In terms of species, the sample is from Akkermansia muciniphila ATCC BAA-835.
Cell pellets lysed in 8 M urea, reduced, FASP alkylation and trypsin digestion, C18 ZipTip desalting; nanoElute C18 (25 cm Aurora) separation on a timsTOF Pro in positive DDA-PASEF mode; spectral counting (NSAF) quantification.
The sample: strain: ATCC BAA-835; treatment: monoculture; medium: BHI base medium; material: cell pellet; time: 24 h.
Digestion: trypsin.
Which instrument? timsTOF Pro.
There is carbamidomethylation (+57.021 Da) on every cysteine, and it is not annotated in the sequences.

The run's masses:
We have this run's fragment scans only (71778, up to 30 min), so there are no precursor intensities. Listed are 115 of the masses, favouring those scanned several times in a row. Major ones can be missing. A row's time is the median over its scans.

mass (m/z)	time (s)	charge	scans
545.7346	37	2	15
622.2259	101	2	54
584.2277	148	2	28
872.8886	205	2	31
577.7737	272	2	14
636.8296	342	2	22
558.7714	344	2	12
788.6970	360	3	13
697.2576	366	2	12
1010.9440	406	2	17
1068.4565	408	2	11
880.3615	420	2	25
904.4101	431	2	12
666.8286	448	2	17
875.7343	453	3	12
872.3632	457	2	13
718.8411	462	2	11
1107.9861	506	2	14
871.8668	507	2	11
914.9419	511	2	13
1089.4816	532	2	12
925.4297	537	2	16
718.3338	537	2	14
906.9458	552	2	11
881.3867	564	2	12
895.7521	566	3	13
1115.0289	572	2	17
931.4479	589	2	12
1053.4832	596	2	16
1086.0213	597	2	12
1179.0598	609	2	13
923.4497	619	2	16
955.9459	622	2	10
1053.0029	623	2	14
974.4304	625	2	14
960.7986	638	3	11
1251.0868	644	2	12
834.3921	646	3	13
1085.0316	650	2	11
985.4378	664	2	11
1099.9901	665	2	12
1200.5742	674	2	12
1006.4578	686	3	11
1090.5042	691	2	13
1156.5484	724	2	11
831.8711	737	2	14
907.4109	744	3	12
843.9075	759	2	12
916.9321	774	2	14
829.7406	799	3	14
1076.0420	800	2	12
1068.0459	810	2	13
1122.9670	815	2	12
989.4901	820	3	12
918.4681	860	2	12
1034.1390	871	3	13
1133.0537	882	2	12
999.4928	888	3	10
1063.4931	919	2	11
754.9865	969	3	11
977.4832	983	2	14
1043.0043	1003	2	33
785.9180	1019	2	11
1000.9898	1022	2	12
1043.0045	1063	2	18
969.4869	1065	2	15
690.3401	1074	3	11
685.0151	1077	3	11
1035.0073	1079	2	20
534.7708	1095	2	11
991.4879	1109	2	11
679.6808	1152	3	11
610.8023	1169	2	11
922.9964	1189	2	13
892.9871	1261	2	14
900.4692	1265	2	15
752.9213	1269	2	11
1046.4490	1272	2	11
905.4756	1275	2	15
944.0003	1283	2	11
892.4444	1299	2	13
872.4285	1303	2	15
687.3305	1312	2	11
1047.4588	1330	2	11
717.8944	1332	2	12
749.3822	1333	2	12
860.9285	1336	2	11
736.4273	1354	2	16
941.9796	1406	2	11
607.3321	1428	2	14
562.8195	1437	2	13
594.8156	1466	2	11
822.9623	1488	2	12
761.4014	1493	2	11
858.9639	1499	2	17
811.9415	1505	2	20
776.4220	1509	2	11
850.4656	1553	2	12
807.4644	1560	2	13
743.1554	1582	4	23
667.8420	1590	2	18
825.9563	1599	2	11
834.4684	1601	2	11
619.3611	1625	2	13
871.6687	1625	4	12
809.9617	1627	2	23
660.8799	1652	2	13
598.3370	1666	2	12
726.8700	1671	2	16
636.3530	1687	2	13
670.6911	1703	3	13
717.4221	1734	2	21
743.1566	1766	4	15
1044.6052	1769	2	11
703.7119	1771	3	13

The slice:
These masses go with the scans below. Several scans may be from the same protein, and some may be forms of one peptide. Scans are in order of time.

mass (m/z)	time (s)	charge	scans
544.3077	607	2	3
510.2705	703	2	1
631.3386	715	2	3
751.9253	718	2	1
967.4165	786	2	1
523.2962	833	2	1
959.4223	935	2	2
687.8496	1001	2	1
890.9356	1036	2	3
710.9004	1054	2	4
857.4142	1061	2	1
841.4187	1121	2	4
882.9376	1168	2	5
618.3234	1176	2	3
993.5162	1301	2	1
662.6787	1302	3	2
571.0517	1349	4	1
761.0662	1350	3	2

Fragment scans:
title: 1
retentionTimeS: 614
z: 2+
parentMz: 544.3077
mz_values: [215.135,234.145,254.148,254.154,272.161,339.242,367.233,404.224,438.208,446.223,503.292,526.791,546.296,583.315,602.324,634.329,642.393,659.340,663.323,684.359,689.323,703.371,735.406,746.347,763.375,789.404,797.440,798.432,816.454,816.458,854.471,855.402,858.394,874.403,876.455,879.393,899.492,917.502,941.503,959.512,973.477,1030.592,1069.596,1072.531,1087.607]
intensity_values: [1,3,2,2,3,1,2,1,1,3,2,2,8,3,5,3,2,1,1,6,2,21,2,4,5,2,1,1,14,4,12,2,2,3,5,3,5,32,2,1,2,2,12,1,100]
Proposed sequence: GLTITRPDSK (confidence 99%)
Protein: non-specific protein-tyrosine kinase (Amuc_2078, B2UPB6)
Assignments: 234.145 y2; 446.223 y4; 602.324 y5; 703.371 y6; 816.458 y7; 917.502 y8; 1030.592 y9; 272.161 b3; 642.393 b6; 854.471 b8; 941.503 b9; 899.492 y8-H2O; 254.148 b3-H2O; 367.233 b4-H2O; 1087.607 precursor
Apparently also in the isolation window: LVQGPCDAVK, charge 2, m/z 543.78; its peaks: 689.323 y6; 746.347 y7; 874.403 y8; 973.477 y9

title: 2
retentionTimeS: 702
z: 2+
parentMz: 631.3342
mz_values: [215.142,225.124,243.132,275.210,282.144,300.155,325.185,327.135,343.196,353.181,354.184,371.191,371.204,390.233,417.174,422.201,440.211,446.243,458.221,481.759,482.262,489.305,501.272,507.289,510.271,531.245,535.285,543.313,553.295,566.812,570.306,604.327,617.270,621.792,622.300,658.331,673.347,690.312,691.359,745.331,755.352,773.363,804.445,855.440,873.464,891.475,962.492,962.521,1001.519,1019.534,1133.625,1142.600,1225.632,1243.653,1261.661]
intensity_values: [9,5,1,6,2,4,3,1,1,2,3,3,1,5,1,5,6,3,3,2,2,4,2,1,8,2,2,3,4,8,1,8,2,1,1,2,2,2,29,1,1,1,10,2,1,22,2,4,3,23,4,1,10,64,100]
Proposed sequence: ELGASLSDVDKK (confidence 99%)
Protein: non-specific protein-tyrosine kinase (Amuc_2078, B2UPB6)
Assignments: 275.210 y2; 390.233 y3; 489.305 y4; 604.327 y5; 691.359 y6; 804.445 y7; 891.475 y8; 446.243 y8²⁺; 962.521 y9; 481.759 y9²⁺; 1019.534 y10; 510.271 y10²⁺; 566.812 y11²⁺; 243.132 b2; 300.155 b3; 371.191 b4; 458.221 b5; 658.331 b7; 773.363 b8; 673.347 y6-H2O; 873.464 y8-H2O; 1001.519 y10-H2O; 501.272 y10-H2O²⁺; 225.124 b2-H2O; 282.144 b3-H2O; 353.181 b4-H2O; 440.211 b5-H2O; 553.295 b6-H2O; 755.352 b8-H2O; 215.142 a2; 343.196 a4; 1261.661 precursor

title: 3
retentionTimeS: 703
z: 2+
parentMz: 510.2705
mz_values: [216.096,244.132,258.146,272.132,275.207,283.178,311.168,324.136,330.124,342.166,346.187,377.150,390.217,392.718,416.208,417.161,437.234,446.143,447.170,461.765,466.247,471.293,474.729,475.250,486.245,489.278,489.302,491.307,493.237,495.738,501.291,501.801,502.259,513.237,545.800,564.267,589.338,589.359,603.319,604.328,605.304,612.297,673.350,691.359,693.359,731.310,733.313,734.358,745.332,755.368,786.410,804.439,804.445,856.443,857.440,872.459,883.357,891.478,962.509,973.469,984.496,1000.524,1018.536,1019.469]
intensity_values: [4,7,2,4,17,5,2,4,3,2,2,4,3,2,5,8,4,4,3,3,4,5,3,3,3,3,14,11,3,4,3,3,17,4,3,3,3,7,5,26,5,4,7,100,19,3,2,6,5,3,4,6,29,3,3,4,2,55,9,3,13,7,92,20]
Compared with scan 2, this peptide measures about 242.13 Da lighter. Shared peaks include that scan's y2, y4, y5, y6, y7, y8 and y9. Moved by the same mass: scan 2's b5 to 216.096 (b3 here), b7 to 416.208 (b5 here).
Proposed sequence: GASLSDVDKK (confidence 99%)
Protein: non-specific protein-tyrosine kinase (Amuc_2078, B2UPB6)
Assignments: 275.207 y2; 489.302 y4; 604.328 y5; 691.359 y6; 346.187 y6²⁺; 804.445 y7; 891.478 y8; 962.509 y9; 216.096 b3; 416.208 b5; 745.332 b8; 471.293 y4-H2O; 673.350 y6-H2O; 437.234 y8-H2O²⁺; 311.168 b4-H2O; 612.297 b7-H2O; 417.161 int SDVD

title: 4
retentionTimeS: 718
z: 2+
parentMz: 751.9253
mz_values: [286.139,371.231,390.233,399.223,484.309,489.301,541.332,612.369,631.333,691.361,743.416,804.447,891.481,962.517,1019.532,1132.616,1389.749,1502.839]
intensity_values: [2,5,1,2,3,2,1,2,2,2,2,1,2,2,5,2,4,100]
Compared with scan 2, the neutral mass is about 241.18 Da heavier. The peaks in common include that scan's y3, y4, y6, y7, y8, y9 and y10. Shifted by that mass: scan 2's b2 to 484.309 (b4 here), b3 to 541.332 (b5 here), b4 to 612.369 (b6 here).
Proposed sequence: LKELGASLSDVDKK (confidence 99%)
Protein: non-specific protein-tyrosine kinase (Amuc_2078, B2UPB6)
Assignments: 390.233 y3; 489.301 y4; 691.361 y6; 804.447 y7; 891.481 y8; 962.517 y9; 1019.532 y10; 1132.616 y11; 631.333 y12²⁺; 1389.749 y13; 371.231 b3; 484.309 b4; 541.332 b5; 612.369 b6; 743.416 precursor-NH3²⁺; 1502.839 precursor

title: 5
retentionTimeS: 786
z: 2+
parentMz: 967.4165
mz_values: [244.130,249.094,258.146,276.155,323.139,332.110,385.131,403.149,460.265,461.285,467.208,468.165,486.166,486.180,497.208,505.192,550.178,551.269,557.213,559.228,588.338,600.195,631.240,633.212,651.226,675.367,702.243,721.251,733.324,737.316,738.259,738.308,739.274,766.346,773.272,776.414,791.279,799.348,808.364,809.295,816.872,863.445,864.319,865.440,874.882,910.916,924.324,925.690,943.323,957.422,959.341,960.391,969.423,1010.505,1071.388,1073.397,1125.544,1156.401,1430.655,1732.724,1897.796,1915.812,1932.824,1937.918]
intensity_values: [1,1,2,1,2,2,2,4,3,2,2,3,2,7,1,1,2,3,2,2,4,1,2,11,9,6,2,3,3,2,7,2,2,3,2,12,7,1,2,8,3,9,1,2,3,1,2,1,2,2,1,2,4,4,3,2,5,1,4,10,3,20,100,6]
Proposed sequence: DADTTM[+15.9949]SADFSTSQALEK (confidence 99%)
Protein: non-specific protein-tyrosine kinase (Amuc_2078, B2UPB6)
Assignments: 276.155 y2; 588.338 y5; 675.367 y6; 776.414 y7; 863.445 y8; 1010.505 y9; 1125.544 y10; 1430.655 y13; 766.346 y14²⁺; 816.872 y15²⁺; 403.149 b4; 651.226 b6; 738.259 b7; 809.295 b8; 924.324 b9; 1071.388 b10; 258.146 y2-H2O; 808.364 y15-NH3²⁺; 385.131 b4-H2O; 486.180 b5-H2O; 633.212 b6-H2O; 791.279 b8-H2O

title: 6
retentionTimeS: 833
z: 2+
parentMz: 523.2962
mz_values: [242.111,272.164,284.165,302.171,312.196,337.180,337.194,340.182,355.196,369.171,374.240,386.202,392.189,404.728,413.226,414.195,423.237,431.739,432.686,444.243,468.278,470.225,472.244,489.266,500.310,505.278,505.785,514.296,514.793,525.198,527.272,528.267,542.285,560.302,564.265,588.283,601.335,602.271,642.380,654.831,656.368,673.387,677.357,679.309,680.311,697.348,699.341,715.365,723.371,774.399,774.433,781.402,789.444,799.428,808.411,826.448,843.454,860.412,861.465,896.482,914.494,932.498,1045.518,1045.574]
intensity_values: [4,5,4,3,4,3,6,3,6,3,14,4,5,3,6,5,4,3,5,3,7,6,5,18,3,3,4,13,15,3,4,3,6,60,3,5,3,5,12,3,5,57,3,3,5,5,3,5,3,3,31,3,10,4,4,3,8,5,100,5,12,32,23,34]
Proposed sequence: LASTLADNLK (confidence 99%)
Protein: non-specific protein-tyrosine kinase (Amuc_2078, B2UPB6)
Assignments: 374.240 y3; 489.266 y4; 560.302 y5; 673.387 y6; 337.194 y6²⁺; 774.433 y7; 861.465 y8; 932.498 y9; 472.244 y4-NH3; 843.454 y8-H2O; 914.494 y9-H2O; 355.196 b4-H2O; 468.278 b5-H2O; 514.296 precursor-H2O²⁺; 302.171 int STL; 414.195 int LADN; 514.793 precursor-H2O²⁺ iso1

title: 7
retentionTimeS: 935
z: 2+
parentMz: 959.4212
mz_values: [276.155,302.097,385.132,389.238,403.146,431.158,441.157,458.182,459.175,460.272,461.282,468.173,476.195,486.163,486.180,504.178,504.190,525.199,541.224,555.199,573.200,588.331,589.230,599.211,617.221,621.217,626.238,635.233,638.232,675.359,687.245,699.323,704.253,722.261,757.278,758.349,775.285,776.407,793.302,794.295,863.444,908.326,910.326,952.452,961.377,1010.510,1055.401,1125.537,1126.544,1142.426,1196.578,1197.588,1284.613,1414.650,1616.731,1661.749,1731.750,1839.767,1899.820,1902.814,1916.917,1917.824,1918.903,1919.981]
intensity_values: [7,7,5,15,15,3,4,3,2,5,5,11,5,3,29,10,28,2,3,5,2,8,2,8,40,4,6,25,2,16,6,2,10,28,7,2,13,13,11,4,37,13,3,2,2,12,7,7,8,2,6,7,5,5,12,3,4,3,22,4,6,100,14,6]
Relative to scan 5, the neutral mass is about 15.99 Da lighter. Recurring here: scan 5's b4, y2, y5, y6, y7, y8, y9 and y10. Moved by the same mass: that scan's b6 to 635.233, b7 to 722.261, b8 to 793.302, b9 to 908.326, b10 to 1055.401.
Proposed sequence: DADTTMSADFSTSQALEK (confidence 99%)
Protein: non-specific protein-tyrosine kinase (Amuc_2078, B2UPB6)
Assignments: 276.155 y2; 389.238 y3; 460.272 y4; 588.331 y5; 675.359 y6; 776.407 y7; 863.444 y8; 1010.510 y9; 1125.537 y10; 1196.578 y11; 1414.650 y13; 758.349 y14²⁺; 1616.731 y15; 1731.750 y16; 302.097 b3; 403.146 b4; 504.190 b5; 635.233 b6; 722.261 b7; 793.302 b8; 908.326 b9; 1055.401 b10; 1142.426 b11; 699.323 y13-NH3²⁺; 385.132 b4-H2O; 486.180 b5-H2O; 617.221 b6-H2O; 704.253 b7-H2O; 775.285 b8-H2O; 476.195 a5; 1917.824 precursor; 1126.544 y10 iso1; 1197.588 y11 iso1

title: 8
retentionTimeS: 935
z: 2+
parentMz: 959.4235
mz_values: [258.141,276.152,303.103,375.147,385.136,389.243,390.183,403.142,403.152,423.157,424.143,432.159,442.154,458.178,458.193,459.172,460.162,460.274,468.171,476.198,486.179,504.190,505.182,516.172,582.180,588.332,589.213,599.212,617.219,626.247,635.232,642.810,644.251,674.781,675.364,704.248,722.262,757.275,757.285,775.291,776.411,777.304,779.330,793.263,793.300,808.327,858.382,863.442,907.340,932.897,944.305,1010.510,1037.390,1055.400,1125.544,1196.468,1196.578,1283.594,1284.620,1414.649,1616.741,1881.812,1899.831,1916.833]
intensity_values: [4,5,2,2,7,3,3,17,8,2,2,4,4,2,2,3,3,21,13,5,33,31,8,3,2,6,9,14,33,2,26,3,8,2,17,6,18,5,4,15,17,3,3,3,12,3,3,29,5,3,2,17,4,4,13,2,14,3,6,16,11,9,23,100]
The same precursor as scan 7 and at about the same time. Shared peaks include that scan's y6, y7, y8, y9, y10, y11, y13 and y15.
Proposed sequence: DADTTMSADFSTSQALEK (confidence 99%)
Protein: non-specific protein-tyrosine kinase (Amuc_2078, B2UPB6)
Assignments: 276.152 y2; 460.274 y4; 588.332 y5; 675.364 y6; 776.411 y7; 863.442 y8; 1010.510 y9; 1125.544 y10; 1196.578 y11; 1283.594 y12; 1414.649 y13; 1616.741 y15; 403.142 b4; 504.190 b5; 635.232 b6; 722.262 b7; 793.300 b8; 1055.400 b10; 258.141 y2-H2O; 385.136 b4-H2O; 486.179 b5-H2O; 617.219 b6-H2O; 704.248 b7-H2O; 775.291 b8-H2O; 1037.390 b10-H2O; 375.147 a4; 476.198 a5

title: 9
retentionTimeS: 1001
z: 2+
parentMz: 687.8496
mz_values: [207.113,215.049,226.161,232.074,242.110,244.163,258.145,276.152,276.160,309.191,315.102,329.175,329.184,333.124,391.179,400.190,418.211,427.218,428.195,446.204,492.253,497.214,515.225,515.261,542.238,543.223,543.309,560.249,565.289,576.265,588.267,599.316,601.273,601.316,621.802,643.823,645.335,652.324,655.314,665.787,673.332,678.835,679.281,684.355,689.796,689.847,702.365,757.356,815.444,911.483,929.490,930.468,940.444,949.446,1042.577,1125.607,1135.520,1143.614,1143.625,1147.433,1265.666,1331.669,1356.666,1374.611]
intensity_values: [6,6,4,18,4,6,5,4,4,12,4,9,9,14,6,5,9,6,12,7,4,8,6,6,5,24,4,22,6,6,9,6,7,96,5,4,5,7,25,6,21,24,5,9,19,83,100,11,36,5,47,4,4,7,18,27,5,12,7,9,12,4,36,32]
Proposed sequence: ACTLNITPLDEK (confidence 99%)
Protein: non-specific protein-tyrosine kinase (Amuc_2078, B2UPB6)
Assignments: 276.152 y2; 391.179 y3; 601.316 y5; 702.365 y6; 815.444 y7; 929.490 y8; 1042.577 y9; 1143.625 y10; 652.324 y11²⁺; 232.074 b2; 333.124 b3; 446.204 b4; 560.249 b5; 673.332 b6; 258.145 y2-H2O; 684.355 y6-H2O; 911.483 y8-H2O; 1125.607 y10-H2O; 643.823 y11-NH3²⁺; 428.195 b4-H2O; 542.238 b5-H2O; 543.223 b5-NH3; 655.314 b6-H2O; 757.356 b7-NH3; 418.211 a4; 645.335 a6; 678.835 precursor-H2O²⁺; 329.184 int TLN; 427.218 int TPLD

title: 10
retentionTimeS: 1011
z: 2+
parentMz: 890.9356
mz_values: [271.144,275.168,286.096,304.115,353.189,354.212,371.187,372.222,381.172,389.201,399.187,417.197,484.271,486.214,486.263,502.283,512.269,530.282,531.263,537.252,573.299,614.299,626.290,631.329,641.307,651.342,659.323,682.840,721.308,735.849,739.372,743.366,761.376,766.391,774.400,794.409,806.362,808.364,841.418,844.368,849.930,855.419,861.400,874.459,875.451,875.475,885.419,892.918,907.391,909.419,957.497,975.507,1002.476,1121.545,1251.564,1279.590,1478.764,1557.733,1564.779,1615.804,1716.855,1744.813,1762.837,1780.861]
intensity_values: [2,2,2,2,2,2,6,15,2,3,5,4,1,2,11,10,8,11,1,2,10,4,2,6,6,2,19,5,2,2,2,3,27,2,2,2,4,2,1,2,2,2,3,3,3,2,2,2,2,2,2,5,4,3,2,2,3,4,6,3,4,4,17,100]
Proposed sequence: ESSLLEM[+15.9949]TLTSSNPQK (confidence 99%)
Protein: non-specific protein-tyrosine kinase (Amuc_2078, B2UPB6)
Assignments: 275.168 y2; 372.222 y3; 486.263 y4; 573.299 y5; 761.376 y7; 874.459 y8; 975.507 y9; 1251.564 y11; 626.290 y11²⁺; 682.840 y12²⁺; 739.372 y13²⁺; 1564.779 y14; 304.115 b3; 417.197 b4; 530.282 b5; 659.323 b6; 806.362 b7; 907.391 b8; 1121.545 b10; 354.212 y3-H2O; 743.366 y7-H2O; 957.497 y9-H2O; 399.187 b4-H2O; 512.269 b5-H2O; 641.307 b6-H2O; 1002.476 b9-H2O; 389.201 a4; 502.283 a5; 631.329 a6; 1780.861 precursor

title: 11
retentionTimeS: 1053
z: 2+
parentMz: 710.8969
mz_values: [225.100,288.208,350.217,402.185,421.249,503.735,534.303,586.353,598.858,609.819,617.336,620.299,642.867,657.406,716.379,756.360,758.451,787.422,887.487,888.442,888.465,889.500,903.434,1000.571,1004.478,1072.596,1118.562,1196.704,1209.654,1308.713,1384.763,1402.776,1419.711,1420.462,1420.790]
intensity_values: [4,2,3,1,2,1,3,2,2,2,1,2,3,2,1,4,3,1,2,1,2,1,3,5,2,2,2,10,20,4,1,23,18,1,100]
Proposed sequence: HSPVLETANALLR (confidence 90%)
Protein: non-specific protein-tyrosine kinase (Amuc_2078, B2UPB6)
Assignments: 288.208 y2; 657.406 y6; 758.451 y7; 887.487 y8; 1000.571 y9; 1196.704 y11; 598.858 y11²⁺; 225.100 b2; 534.303 b5; 1420.790 precursor

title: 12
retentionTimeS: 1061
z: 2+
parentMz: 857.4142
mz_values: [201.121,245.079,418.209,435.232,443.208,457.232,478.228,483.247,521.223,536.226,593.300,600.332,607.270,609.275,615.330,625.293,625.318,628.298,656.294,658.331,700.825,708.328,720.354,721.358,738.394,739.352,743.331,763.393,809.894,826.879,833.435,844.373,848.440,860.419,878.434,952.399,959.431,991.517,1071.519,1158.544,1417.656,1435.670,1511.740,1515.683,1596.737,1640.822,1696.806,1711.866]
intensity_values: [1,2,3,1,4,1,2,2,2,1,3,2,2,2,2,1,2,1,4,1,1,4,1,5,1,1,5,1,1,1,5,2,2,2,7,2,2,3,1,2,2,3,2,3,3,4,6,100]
Proposed sequence: VVEDLSLNTSYW[+31.9898]QK (confidence 35%); or none of these (confidence 65%)
Protein: non-specific protein-tyrosine kinase (Amuc_2078, B2UPB6), if the peptide is right
Assignments: 656.294 y4; 743.331 y5; 844.373 y6; 1071.519 y8; 1158.544 y9; 1515.683 y12; 443.208 b4; 1596.737 y13-H2O; 625.318 b6-H2O; 738.394 b7-H2O

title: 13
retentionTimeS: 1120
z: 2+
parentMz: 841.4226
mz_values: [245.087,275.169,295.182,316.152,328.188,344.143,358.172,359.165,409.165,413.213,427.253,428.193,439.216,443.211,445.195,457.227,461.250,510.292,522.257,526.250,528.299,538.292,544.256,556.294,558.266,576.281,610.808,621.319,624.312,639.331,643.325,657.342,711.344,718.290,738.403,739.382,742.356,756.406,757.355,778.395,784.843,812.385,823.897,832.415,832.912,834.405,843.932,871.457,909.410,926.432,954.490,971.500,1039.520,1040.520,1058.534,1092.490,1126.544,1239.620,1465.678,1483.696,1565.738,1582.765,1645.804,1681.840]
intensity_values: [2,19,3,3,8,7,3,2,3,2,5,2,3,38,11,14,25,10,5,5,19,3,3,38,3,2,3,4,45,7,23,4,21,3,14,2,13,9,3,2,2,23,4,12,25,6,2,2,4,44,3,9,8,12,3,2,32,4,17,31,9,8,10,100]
Proposed sequence: VVEDLSLNTSYWQK (confidence 99%)
Protein: non-specific protein-tyrosine kinase (Amuc_2078, B2UPB6)
Assignments: 275.169 y2; 461.250 y3; 624.312 y4; 711.344 y5; 812.385 y6; 926.432 y7; 1039.520 y8; 1126.544 y9; 1239.620 y10; 1483.696 y12; 742.356 y12²⁺; 1582.765 y13; 328.188 b3; 443.211 b4; 556.294 b5; 643.325 b6; 756.406 b7; 971.500 b9; 1058.534 b10; 909.410 y7-NH3; 1465.678 y12-H2O; 1565.738 y13-NH3; 538.292 b5-H2O; 738.403 b7-H2O; 1040.520 b10-H2O; 528.299 a5; 832.415 precursor-H2O²⁺; 832.912 precursor-NH3²⁺; 1681.840 precursor; 344.143 int VED; 457.227 int VEDL

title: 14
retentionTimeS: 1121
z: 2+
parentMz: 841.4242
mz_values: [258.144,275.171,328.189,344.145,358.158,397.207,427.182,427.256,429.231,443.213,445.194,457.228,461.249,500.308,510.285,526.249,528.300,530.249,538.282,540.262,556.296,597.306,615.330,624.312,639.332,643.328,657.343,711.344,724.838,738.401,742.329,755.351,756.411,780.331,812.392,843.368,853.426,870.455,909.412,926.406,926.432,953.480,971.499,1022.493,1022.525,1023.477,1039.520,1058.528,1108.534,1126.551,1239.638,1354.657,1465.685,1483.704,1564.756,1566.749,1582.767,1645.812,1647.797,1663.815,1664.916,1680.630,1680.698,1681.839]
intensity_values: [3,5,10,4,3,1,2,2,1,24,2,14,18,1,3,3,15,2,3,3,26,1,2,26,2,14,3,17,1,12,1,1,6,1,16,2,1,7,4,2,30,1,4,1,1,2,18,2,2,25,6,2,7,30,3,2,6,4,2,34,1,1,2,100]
The same precursor as scan 13 and at about the same time. Recurring here: scan 13's y5, y6, y7, y8, y9, y10, y12 and y13.
Proposed sequence: VVEDLSLNTSYWQK (confidence 99%)
Protein: non-specific protein-tyrosine kinase (Amuc_2078, B2UPB6)
Assignments: 275.171 y2; 461.249 y3; 624.312 y4; 711.344 y5; 812.392 y6; 926.432 y7; 1039.520 y8; 1126.551 y9; 1239.638 y10; 1354.657 y11; 1483.704 y12; 1582.767 y13; 328.189 b3; 443.213 b4; 556.296 b5; 643.328 b6; 756.411 b7; 870.455 b8; 971.499 b9; 1058.528 b10; 258.144 y2-NH3; 909.412 y7-NH3; 1022.493 y8-NH3; 1108.534 y9-H2O; 1465.685 y12-H2O; 1564.756 y13-H2O; 538.282 b5-H2O; 738.401 b7-H2O; 853.426 b8-NH3; 528.300 a5; 615.330 a6; 1681.839 precursor; 344.145 int VED; 358.158 int EDL; 429.231 int DLSL; 445.194 int EDLS; 457.228 int VEDL

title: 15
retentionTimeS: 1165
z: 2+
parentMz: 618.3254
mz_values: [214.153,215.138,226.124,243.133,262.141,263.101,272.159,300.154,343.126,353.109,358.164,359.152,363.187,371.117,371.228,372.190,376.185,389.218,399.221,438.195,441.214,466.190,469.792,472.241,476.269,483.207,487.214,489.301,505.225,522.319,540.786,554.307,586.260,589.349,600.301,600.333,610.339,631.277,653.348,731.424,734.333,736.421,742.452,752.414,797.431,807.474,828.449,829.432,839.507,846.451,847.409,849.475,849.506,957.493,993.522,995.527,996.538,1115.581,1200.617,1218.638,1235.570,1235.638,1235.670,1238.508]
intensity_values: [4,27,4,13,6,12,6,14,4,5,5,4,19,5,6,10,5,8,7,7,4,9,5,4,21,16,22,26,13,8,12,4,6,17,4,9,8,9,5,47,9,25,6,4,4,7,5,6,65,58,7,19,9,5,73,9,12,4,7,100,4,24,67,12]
Proposed sequence: EIFDLETQIK (confidence 90%)
Protein: non-specific protein-tyrosine kinase (Amuc_2078, B2UPB6)
Assignments: 489.301 y4; 731.424 y6; 846.451 y7; 993.522 y8; 243.133 b2; 505.225 b4; 371.228 y3-NH3; 600.333 y5-H2O; 828.449 y7-H2O; 829.432 y7-NH3; 372.190 b3-H2O; 487.214 b4-H2O; 600.301 b5-H2O; 215.138 a2; 1235.638 precursor; 359.152 int ETQ; 376.185 int IFD; 472.241 int LETQ
Apparently also in the isolation window: QGDSLFIITDK, charge 2, m/z 618.83; its peaks: 262.141 y2; 363.187 y3; 476.269 y4; 589.349 y5; 736.421 y6; 849.506 y7

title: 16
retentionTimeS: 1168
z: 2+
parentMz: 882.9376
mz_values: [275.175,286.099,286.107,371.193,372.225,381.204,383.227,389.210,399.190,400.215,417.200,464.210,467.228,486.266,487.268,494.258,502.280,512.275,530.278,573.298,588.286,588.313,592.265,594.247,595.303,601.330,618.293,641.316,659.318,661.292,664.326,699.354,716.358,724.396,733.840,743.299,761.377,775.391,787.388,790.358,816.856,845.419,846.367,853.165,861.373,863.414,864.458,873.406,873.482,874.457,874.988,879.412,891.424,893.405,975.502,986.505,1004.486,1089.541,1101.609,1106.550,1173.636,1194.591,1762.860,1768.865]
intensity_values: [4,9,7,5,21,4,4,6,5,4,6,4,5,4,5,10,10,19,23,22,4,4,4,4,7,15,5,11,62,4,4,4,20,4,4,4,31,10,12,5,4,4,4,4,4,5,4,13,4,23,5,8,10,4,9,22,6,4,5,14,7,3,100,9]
Relative to scan 10, the neutral mass is about 16.00 Da lighter. The peaks in common include scan 10's b6, y2, y3, y4, y5, y7, y8 and y9. Shifted by that mass, divided by the ion's charge: that scan's b7 to 790.358, y11²⁺ to 618.293.
Proposed sequence: ESSLLEMTLTSSNPQK (confidence 99%)
Protein: non-specific protein-tyrosine kinase (Amuc_2078, B2UPB6)
Assignments: 275.175 y2; 372.225 y3; 486.266 y4; 573.298 y5; 761.377 y7; 874.457 y8; 975.502 y9; 1106.550 y10; 618.293 y11²⁺; 417.200 b4; 530.278 b5; 659.318 b6; 790.358 b7; 891.424 b8; 1004.486 b9; 1089.541 y10-NH3; 286.107 b3-H2O; 399.190 b4-H2O; 512.275 b5-H2O; 641.316 b6-H2O; 873.406 b8-H2O; 986.505 b9-H2O; 863.414 a8

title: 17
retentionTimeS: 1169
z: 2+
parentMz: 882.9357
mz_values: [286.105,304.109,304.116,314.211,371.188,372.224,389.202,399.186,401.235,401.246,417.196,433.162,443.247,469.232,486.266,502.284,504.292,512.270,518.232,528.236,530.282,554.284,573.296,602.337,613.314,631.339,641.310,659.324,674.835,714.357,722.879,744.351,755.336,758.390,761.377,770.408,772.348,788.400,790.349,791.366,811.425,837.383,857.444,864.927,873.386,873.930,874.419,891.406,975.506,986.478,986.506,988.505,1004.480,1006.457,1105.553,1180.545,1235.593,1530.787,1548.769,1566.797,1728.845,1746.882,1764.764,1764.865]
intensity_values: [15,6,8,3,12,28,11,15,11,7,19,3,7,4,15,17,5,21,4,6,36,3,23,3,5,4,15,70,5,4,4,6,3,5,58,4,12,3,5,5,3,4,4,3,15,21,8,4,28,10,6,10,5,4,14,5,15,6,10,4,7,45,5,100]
Same precursor as scan 16 and at about the same time. The peaks in common include scan 16's b6, b8, b9, y3, y4, y5, y7 and y9.
Proposed sequence: ESSLLEMTLTSSNPQK (confidence 99%)
Protein: non-specific protein-tyrosine kinase (Amuc_2078, B2UPB6)
Assignments: 372.224 y3; 486.266 y4; 573.296 y5; 761.377 y7; 975.506 y9; 1235.593 y11; 674.835 y12²⁺; 1548.769 y14; 304.116 b3; 417.196 b4; 530.282 b5; 659.324 b6; 891.406 b8; 1004.480 b9; 1105.553 b10; 469.232 y4-NH3; 744.351 y7-NH3; 857.444 y8-NH3; 722.879 y13-NH3²⁺; 1530.787 y14-H2O; 286.105 b3-H2O; 399.186 b4-H2O; 512.270 b5-H2O; 641.310 b6-H2O; 772.348 b7-H2O; 873.386 b8-H2O; 986.478 b9-H2O; 389.202 a4; 502.284 a5; 873.930 precursor-H2O²⁺; 874.419 precursor-NH3²⁺; 1764.865 precursor; 443.247 int SLLE

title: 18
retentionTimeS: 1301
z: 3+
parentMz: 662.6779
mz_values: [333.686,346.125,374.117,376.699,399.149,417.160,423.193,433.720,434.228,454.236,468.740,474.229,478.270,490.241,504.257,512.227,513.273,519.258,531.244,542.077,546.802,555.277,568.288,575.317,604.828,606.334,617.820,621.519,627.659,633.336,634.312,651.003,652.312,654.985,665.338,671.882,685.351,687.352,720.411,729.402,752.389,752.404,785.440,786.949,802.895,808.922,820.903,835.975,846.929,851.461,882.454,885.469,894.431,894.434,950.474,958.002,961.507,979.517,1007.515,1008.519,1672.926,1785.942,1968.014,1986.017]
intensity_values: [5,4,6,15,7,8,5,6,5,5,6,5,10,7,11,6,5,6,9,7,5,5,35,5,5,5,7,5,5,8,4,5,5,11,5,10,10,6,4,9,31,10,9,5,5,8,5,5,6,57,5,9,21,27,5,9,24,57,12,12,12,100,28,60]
Proposed sequence: AEDTLNHLIQVYNQISK (confidence 99%)
Protein: non-specific protein-tyrosine kinase (Amuc_2078, B2UPB6)
Assignments: 752.389 y6; 376.699 y6²⁺; 851.461 y7; 979.517 y8; 546.802 y9²⁺; 671.882 y11²⁺; 785.440 y13²⁺; 835.975 y14²⁺; 1785.942 y15; 958.002 y16²⁺; 417.160 b4; 894.431 b8; 1007.515 b9; 504.257 b9²⁺; 568.288 b10²⁺; 617.820 b11²⁺; 961.507 y8-H2O; 399.149 b4-H2O; 512.227 b5-H2O; 1986.017 precursor; 346.125 int EDT; 519.258 int YNQI; 1008.519 b9 iso1

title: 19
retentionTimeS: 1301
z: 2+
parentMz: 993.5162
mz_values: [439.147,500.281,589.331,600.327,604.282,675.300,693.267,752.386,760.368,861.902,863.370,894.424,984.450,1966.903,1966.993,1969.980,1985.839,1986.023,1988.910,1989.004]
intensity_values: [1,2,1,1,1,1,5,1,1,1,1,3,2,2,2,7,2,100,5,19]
Proposed sequence: AEDTLNHLIQVYNQISK (confidence 60%); or none of these (confidence 40%)
Protein: non-specific protein-tyrosine kinase (Amuc_2078, B2UPB6), if the peptide is right
Assignments: 589.331 y5; 752.386 y6; 894.424 b8; 1986.023 precursor

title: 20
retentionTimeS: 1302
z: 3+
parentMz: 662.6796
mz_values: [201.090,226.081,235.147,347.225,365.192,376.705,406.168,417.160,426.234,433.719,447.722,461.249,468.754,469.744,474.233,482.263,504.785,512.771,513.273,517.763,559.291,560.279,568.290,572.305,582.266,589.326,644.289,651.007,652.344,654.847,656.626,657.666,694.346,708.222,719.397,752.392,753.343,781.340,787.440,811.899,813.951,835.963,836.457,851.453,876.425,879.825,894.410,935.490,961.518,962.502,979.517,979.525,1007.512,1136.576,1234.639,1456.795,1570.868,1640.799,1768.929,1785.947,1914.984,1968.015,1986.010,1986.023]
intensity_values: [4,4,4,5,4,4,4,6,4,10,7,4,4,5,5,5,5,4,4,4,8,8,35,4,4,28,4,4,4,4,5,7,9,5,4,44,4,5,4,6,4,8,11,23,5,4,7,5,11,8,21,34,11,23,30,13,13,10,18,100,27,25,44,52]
Same precursor as scan 18 and at about the same time. Shared peaks include that scan's b9, b10²⁺, y6, y6²⁺, y7, y8, y14²⁺ and y15.
Proposed sequence: AEDTLNHLIQVYNQISK (confidence 99%)
Protein: non-specific protein-tyrosine kinase (Amuc_2078, B2UPB6)
Assignments: 347.225 y3; 589.326 y5; 752.392 y6; 376.705 y6²⁺; 851.453 y7; 426.234 y7²⁺; 979.517 y8; 1456.795 y12; 835.963 y14²⁺; 1785.947 y15; 1914.984 y16; 201.090 b2; 417.160 b4; 644.289 b6; 781.340 b7; 447.722 b8²⁺; 1007.512 b9; 568.290 b10²⁺; 1234.639 b11; 572.305 y5-NH3; 961.518 y8-H2O; 962.502 y8-NH3; 1768.929 y15-NH3; 876.425 b8-H2O; 559.291 b10-H2O²⁺; 811.899 b14-NH3²⁺; 1986.023 precursor; 365.192 int LNH; 406.168 int YNQ; 836.457 y14²⁺ iso1

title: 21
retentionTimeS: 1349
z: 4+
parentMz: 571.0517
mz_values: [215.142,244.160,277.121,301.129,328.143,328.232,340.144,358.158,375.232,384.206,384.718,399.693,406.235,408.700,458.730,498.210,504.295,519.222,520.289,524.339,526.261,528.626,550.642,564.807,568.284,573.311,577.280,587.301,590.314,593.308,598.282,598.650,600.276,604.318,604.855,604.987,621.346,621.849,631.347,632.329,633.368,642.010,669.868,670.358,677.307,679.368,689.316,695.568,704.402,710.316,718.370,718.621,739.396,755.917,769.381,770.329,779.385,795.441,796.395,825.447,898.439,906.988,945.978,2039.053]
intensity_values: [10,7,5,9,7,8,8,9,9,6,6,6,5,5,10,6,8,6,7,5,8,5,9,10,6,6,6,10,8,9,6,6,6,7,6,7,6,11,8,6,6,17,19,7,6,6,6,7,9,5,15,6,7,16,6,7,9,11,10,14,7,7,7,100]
Proposed sequence: ELDLYHATPLLVHFEQIDK (confidence 99%)
Protein: non-specific protein-tyrosine kinase (Amuc_2078, B2UPB6)
Assignments: 632.329 y5; 779.385 y6; 458.730 y7²⁺; 564.807 y9²⁺; 621.346 y10²⁺; 669.868 y11²⁺; 755.917 y13²⁺; 604.318 y15³⁺; 642.010 y16³⁺; 2039.053 y17; 358.158 b3; 825.447 b14²⁺; 898.439 y7-H2O; 340.144 b3-H2O; 568.284 b10-H2O²⁺; 215.142 a2; 301.129 int YH

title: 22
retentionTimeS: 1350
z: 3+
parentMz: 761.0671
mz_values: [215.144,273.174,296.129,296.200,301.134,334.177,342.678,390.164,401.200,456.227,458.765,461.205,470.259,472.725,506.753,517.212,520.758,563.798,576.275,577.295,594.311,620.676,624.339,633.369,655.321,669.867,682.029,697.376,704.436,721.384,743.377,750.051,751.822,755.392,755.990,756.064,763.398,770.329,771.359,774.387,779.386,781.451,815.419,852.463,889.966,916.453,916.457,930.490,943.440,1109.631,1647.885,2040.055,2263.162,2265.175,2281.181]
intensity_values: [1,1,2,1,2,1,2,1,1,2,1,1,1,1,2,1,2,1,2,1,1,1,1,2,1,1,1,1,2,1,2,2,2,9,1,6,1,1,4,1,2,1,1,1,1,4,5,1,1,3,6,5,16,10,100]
Proposed sequence: ELDLYHATPLLVHFEQIDK (confidence 90%)
Protein: non-specific protein-tyrosine kinase (Amuc_2078, B2UPB6)
Assignments: 779.386 y6; 916.453 y7; 669.867 y11²⁺; 1647.885 y14; 771.359 b6; 943.440 b8; 520.758 b9²⁺; 577.295 b10²⁺; 889.966 b15²⁺; 755.392 precursor-NH3³⁺; 2281.181 precursor

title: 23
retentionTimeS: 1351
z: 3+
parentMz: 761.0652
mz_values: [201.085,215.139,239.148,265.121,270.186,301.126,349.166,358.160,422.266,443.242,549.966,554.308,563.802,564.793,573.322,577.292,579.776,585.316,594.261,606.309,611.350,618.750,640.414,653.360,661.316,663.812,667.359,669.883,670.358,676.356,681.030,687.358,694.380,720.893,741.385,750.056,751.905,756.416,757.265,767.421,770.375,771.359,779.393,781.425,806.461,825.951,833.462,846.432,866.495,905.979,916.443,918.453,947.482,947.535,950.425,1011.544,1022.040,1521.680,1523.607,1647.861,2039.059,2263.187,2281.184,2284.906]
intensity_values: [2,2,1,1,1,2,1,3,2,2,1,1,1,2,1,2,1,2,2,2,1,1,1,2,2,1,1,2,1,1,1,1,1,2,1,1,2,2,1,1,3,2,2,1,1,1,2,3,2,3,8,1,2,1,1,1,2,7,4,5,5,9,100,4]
The same neutral mass as scan 21, in a different charge state and at about the same time. The peaks in common include that scan's b3, y6, y11²⁺ and y17.
Proposed sequence: ELDLYHATPLLVHFEQIDK (confidence 99%)
Protein: non-specific protein-tyrosine kinase (Amuc_2078, B2UPB6)
Assignments: 779.393 y6; 916.443 y7; 669.883 y11²⁺; 1647.861 y14; 905.979 y15²⁺; 2039.059 y17; 358.160 b3; 771.359 b6; 577.292 b10²⁺; 751.905 b13²⁺; 215.139 a2; 2281.184 precursor

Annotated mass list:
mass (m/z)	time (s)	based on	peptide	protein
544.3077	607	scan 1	GLTITRPDSK	non-specific protein-tyrosine kinase (B2UPB6)
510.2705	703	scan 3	GASLSDVDKK	non-specific protein-tyrosine kinase (B2UPB6)
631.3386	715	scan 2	ELGASLSDVDKK	non-specific protein-tyrosine kinase (B2UPB6)
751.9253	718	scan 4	LKELGASLSDVDKK	non-specific protein-tyrosine kinase (B2UPB6)
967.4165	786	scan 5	DADTTM[+15.9949]SADFSTSQALEK	non-specific protein-tyrosine kinase (B2UPB6)
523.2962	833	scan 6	LASTLADNLK	non-specific protein-tyrosine kinase (B2UPB6)
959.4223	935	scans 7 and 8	DADTTMSADFSTSQALEK	non-specific protein-tyrosine kinase (B2UPB6)
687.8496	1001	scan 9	ACTLNITPLDEK	non-specific protein-tyrosine kinase (B2UPB6)
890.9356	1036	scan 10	ESSLLEM[+15.9949]TLTSSNPQK	non-specific protein-tyrosine kinase (B2UPB6)
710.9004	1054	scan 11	HSPVLETANALLR	non-specific protein-tyrosine kinase (B2UPB6)
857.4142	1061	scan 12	VVEDLSLNTSYW[+31.9898]QK (only a guess)	non-specific protein-tyrosine kinase (B2UPB6), if the peptide is right
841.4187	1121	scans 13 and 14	VVEDLSLNTSYWQK	non-specific protein-tyrosine kinase (B2UPB6)
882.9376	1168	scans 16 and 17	ESSLLEMTLTSSNPQK	non-specific protein-tyrosine kinase (B2UPB6)
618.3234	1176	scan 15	EIFDLETQIK	non-specific protein-tyrosine kinase (B2UPB6)
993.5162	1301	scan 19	AEDTLNHLIQVYNQISK (uncertain)	non-specific protein-tyrosine kinase (B2UPB6), if the peptide is right
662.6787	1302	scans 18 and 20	AEDTLNHLIQVYNQISK	non-specific protein-tyrosine kinase (B2UPB6)
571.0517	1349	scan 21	ELDLYHATPLLVHFEQIDK	non-specific protein-tyrosine kinase (B2UPB6)
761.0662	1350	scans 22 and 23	ELDLYHATPLLVHFEQIDK	non-specific protein-tyrosine kinase (B2UPB6)

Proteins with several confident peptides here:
- Scans 1, 2, 3, 4, 5, 6, 7, 8, 9, 10, 11, 13, 14, 15, 16, 17, 18, 20, 21, 22 and 23: 13 peptides of non-specific protein-tyrosine kinase (Amuc_2078, B2UPB6). These scans cover residues 109-122, 127-145, 148-159, 211-266, 284-297 and 310-347 of its 800 residues. Scans 12 and 19 may belong here too.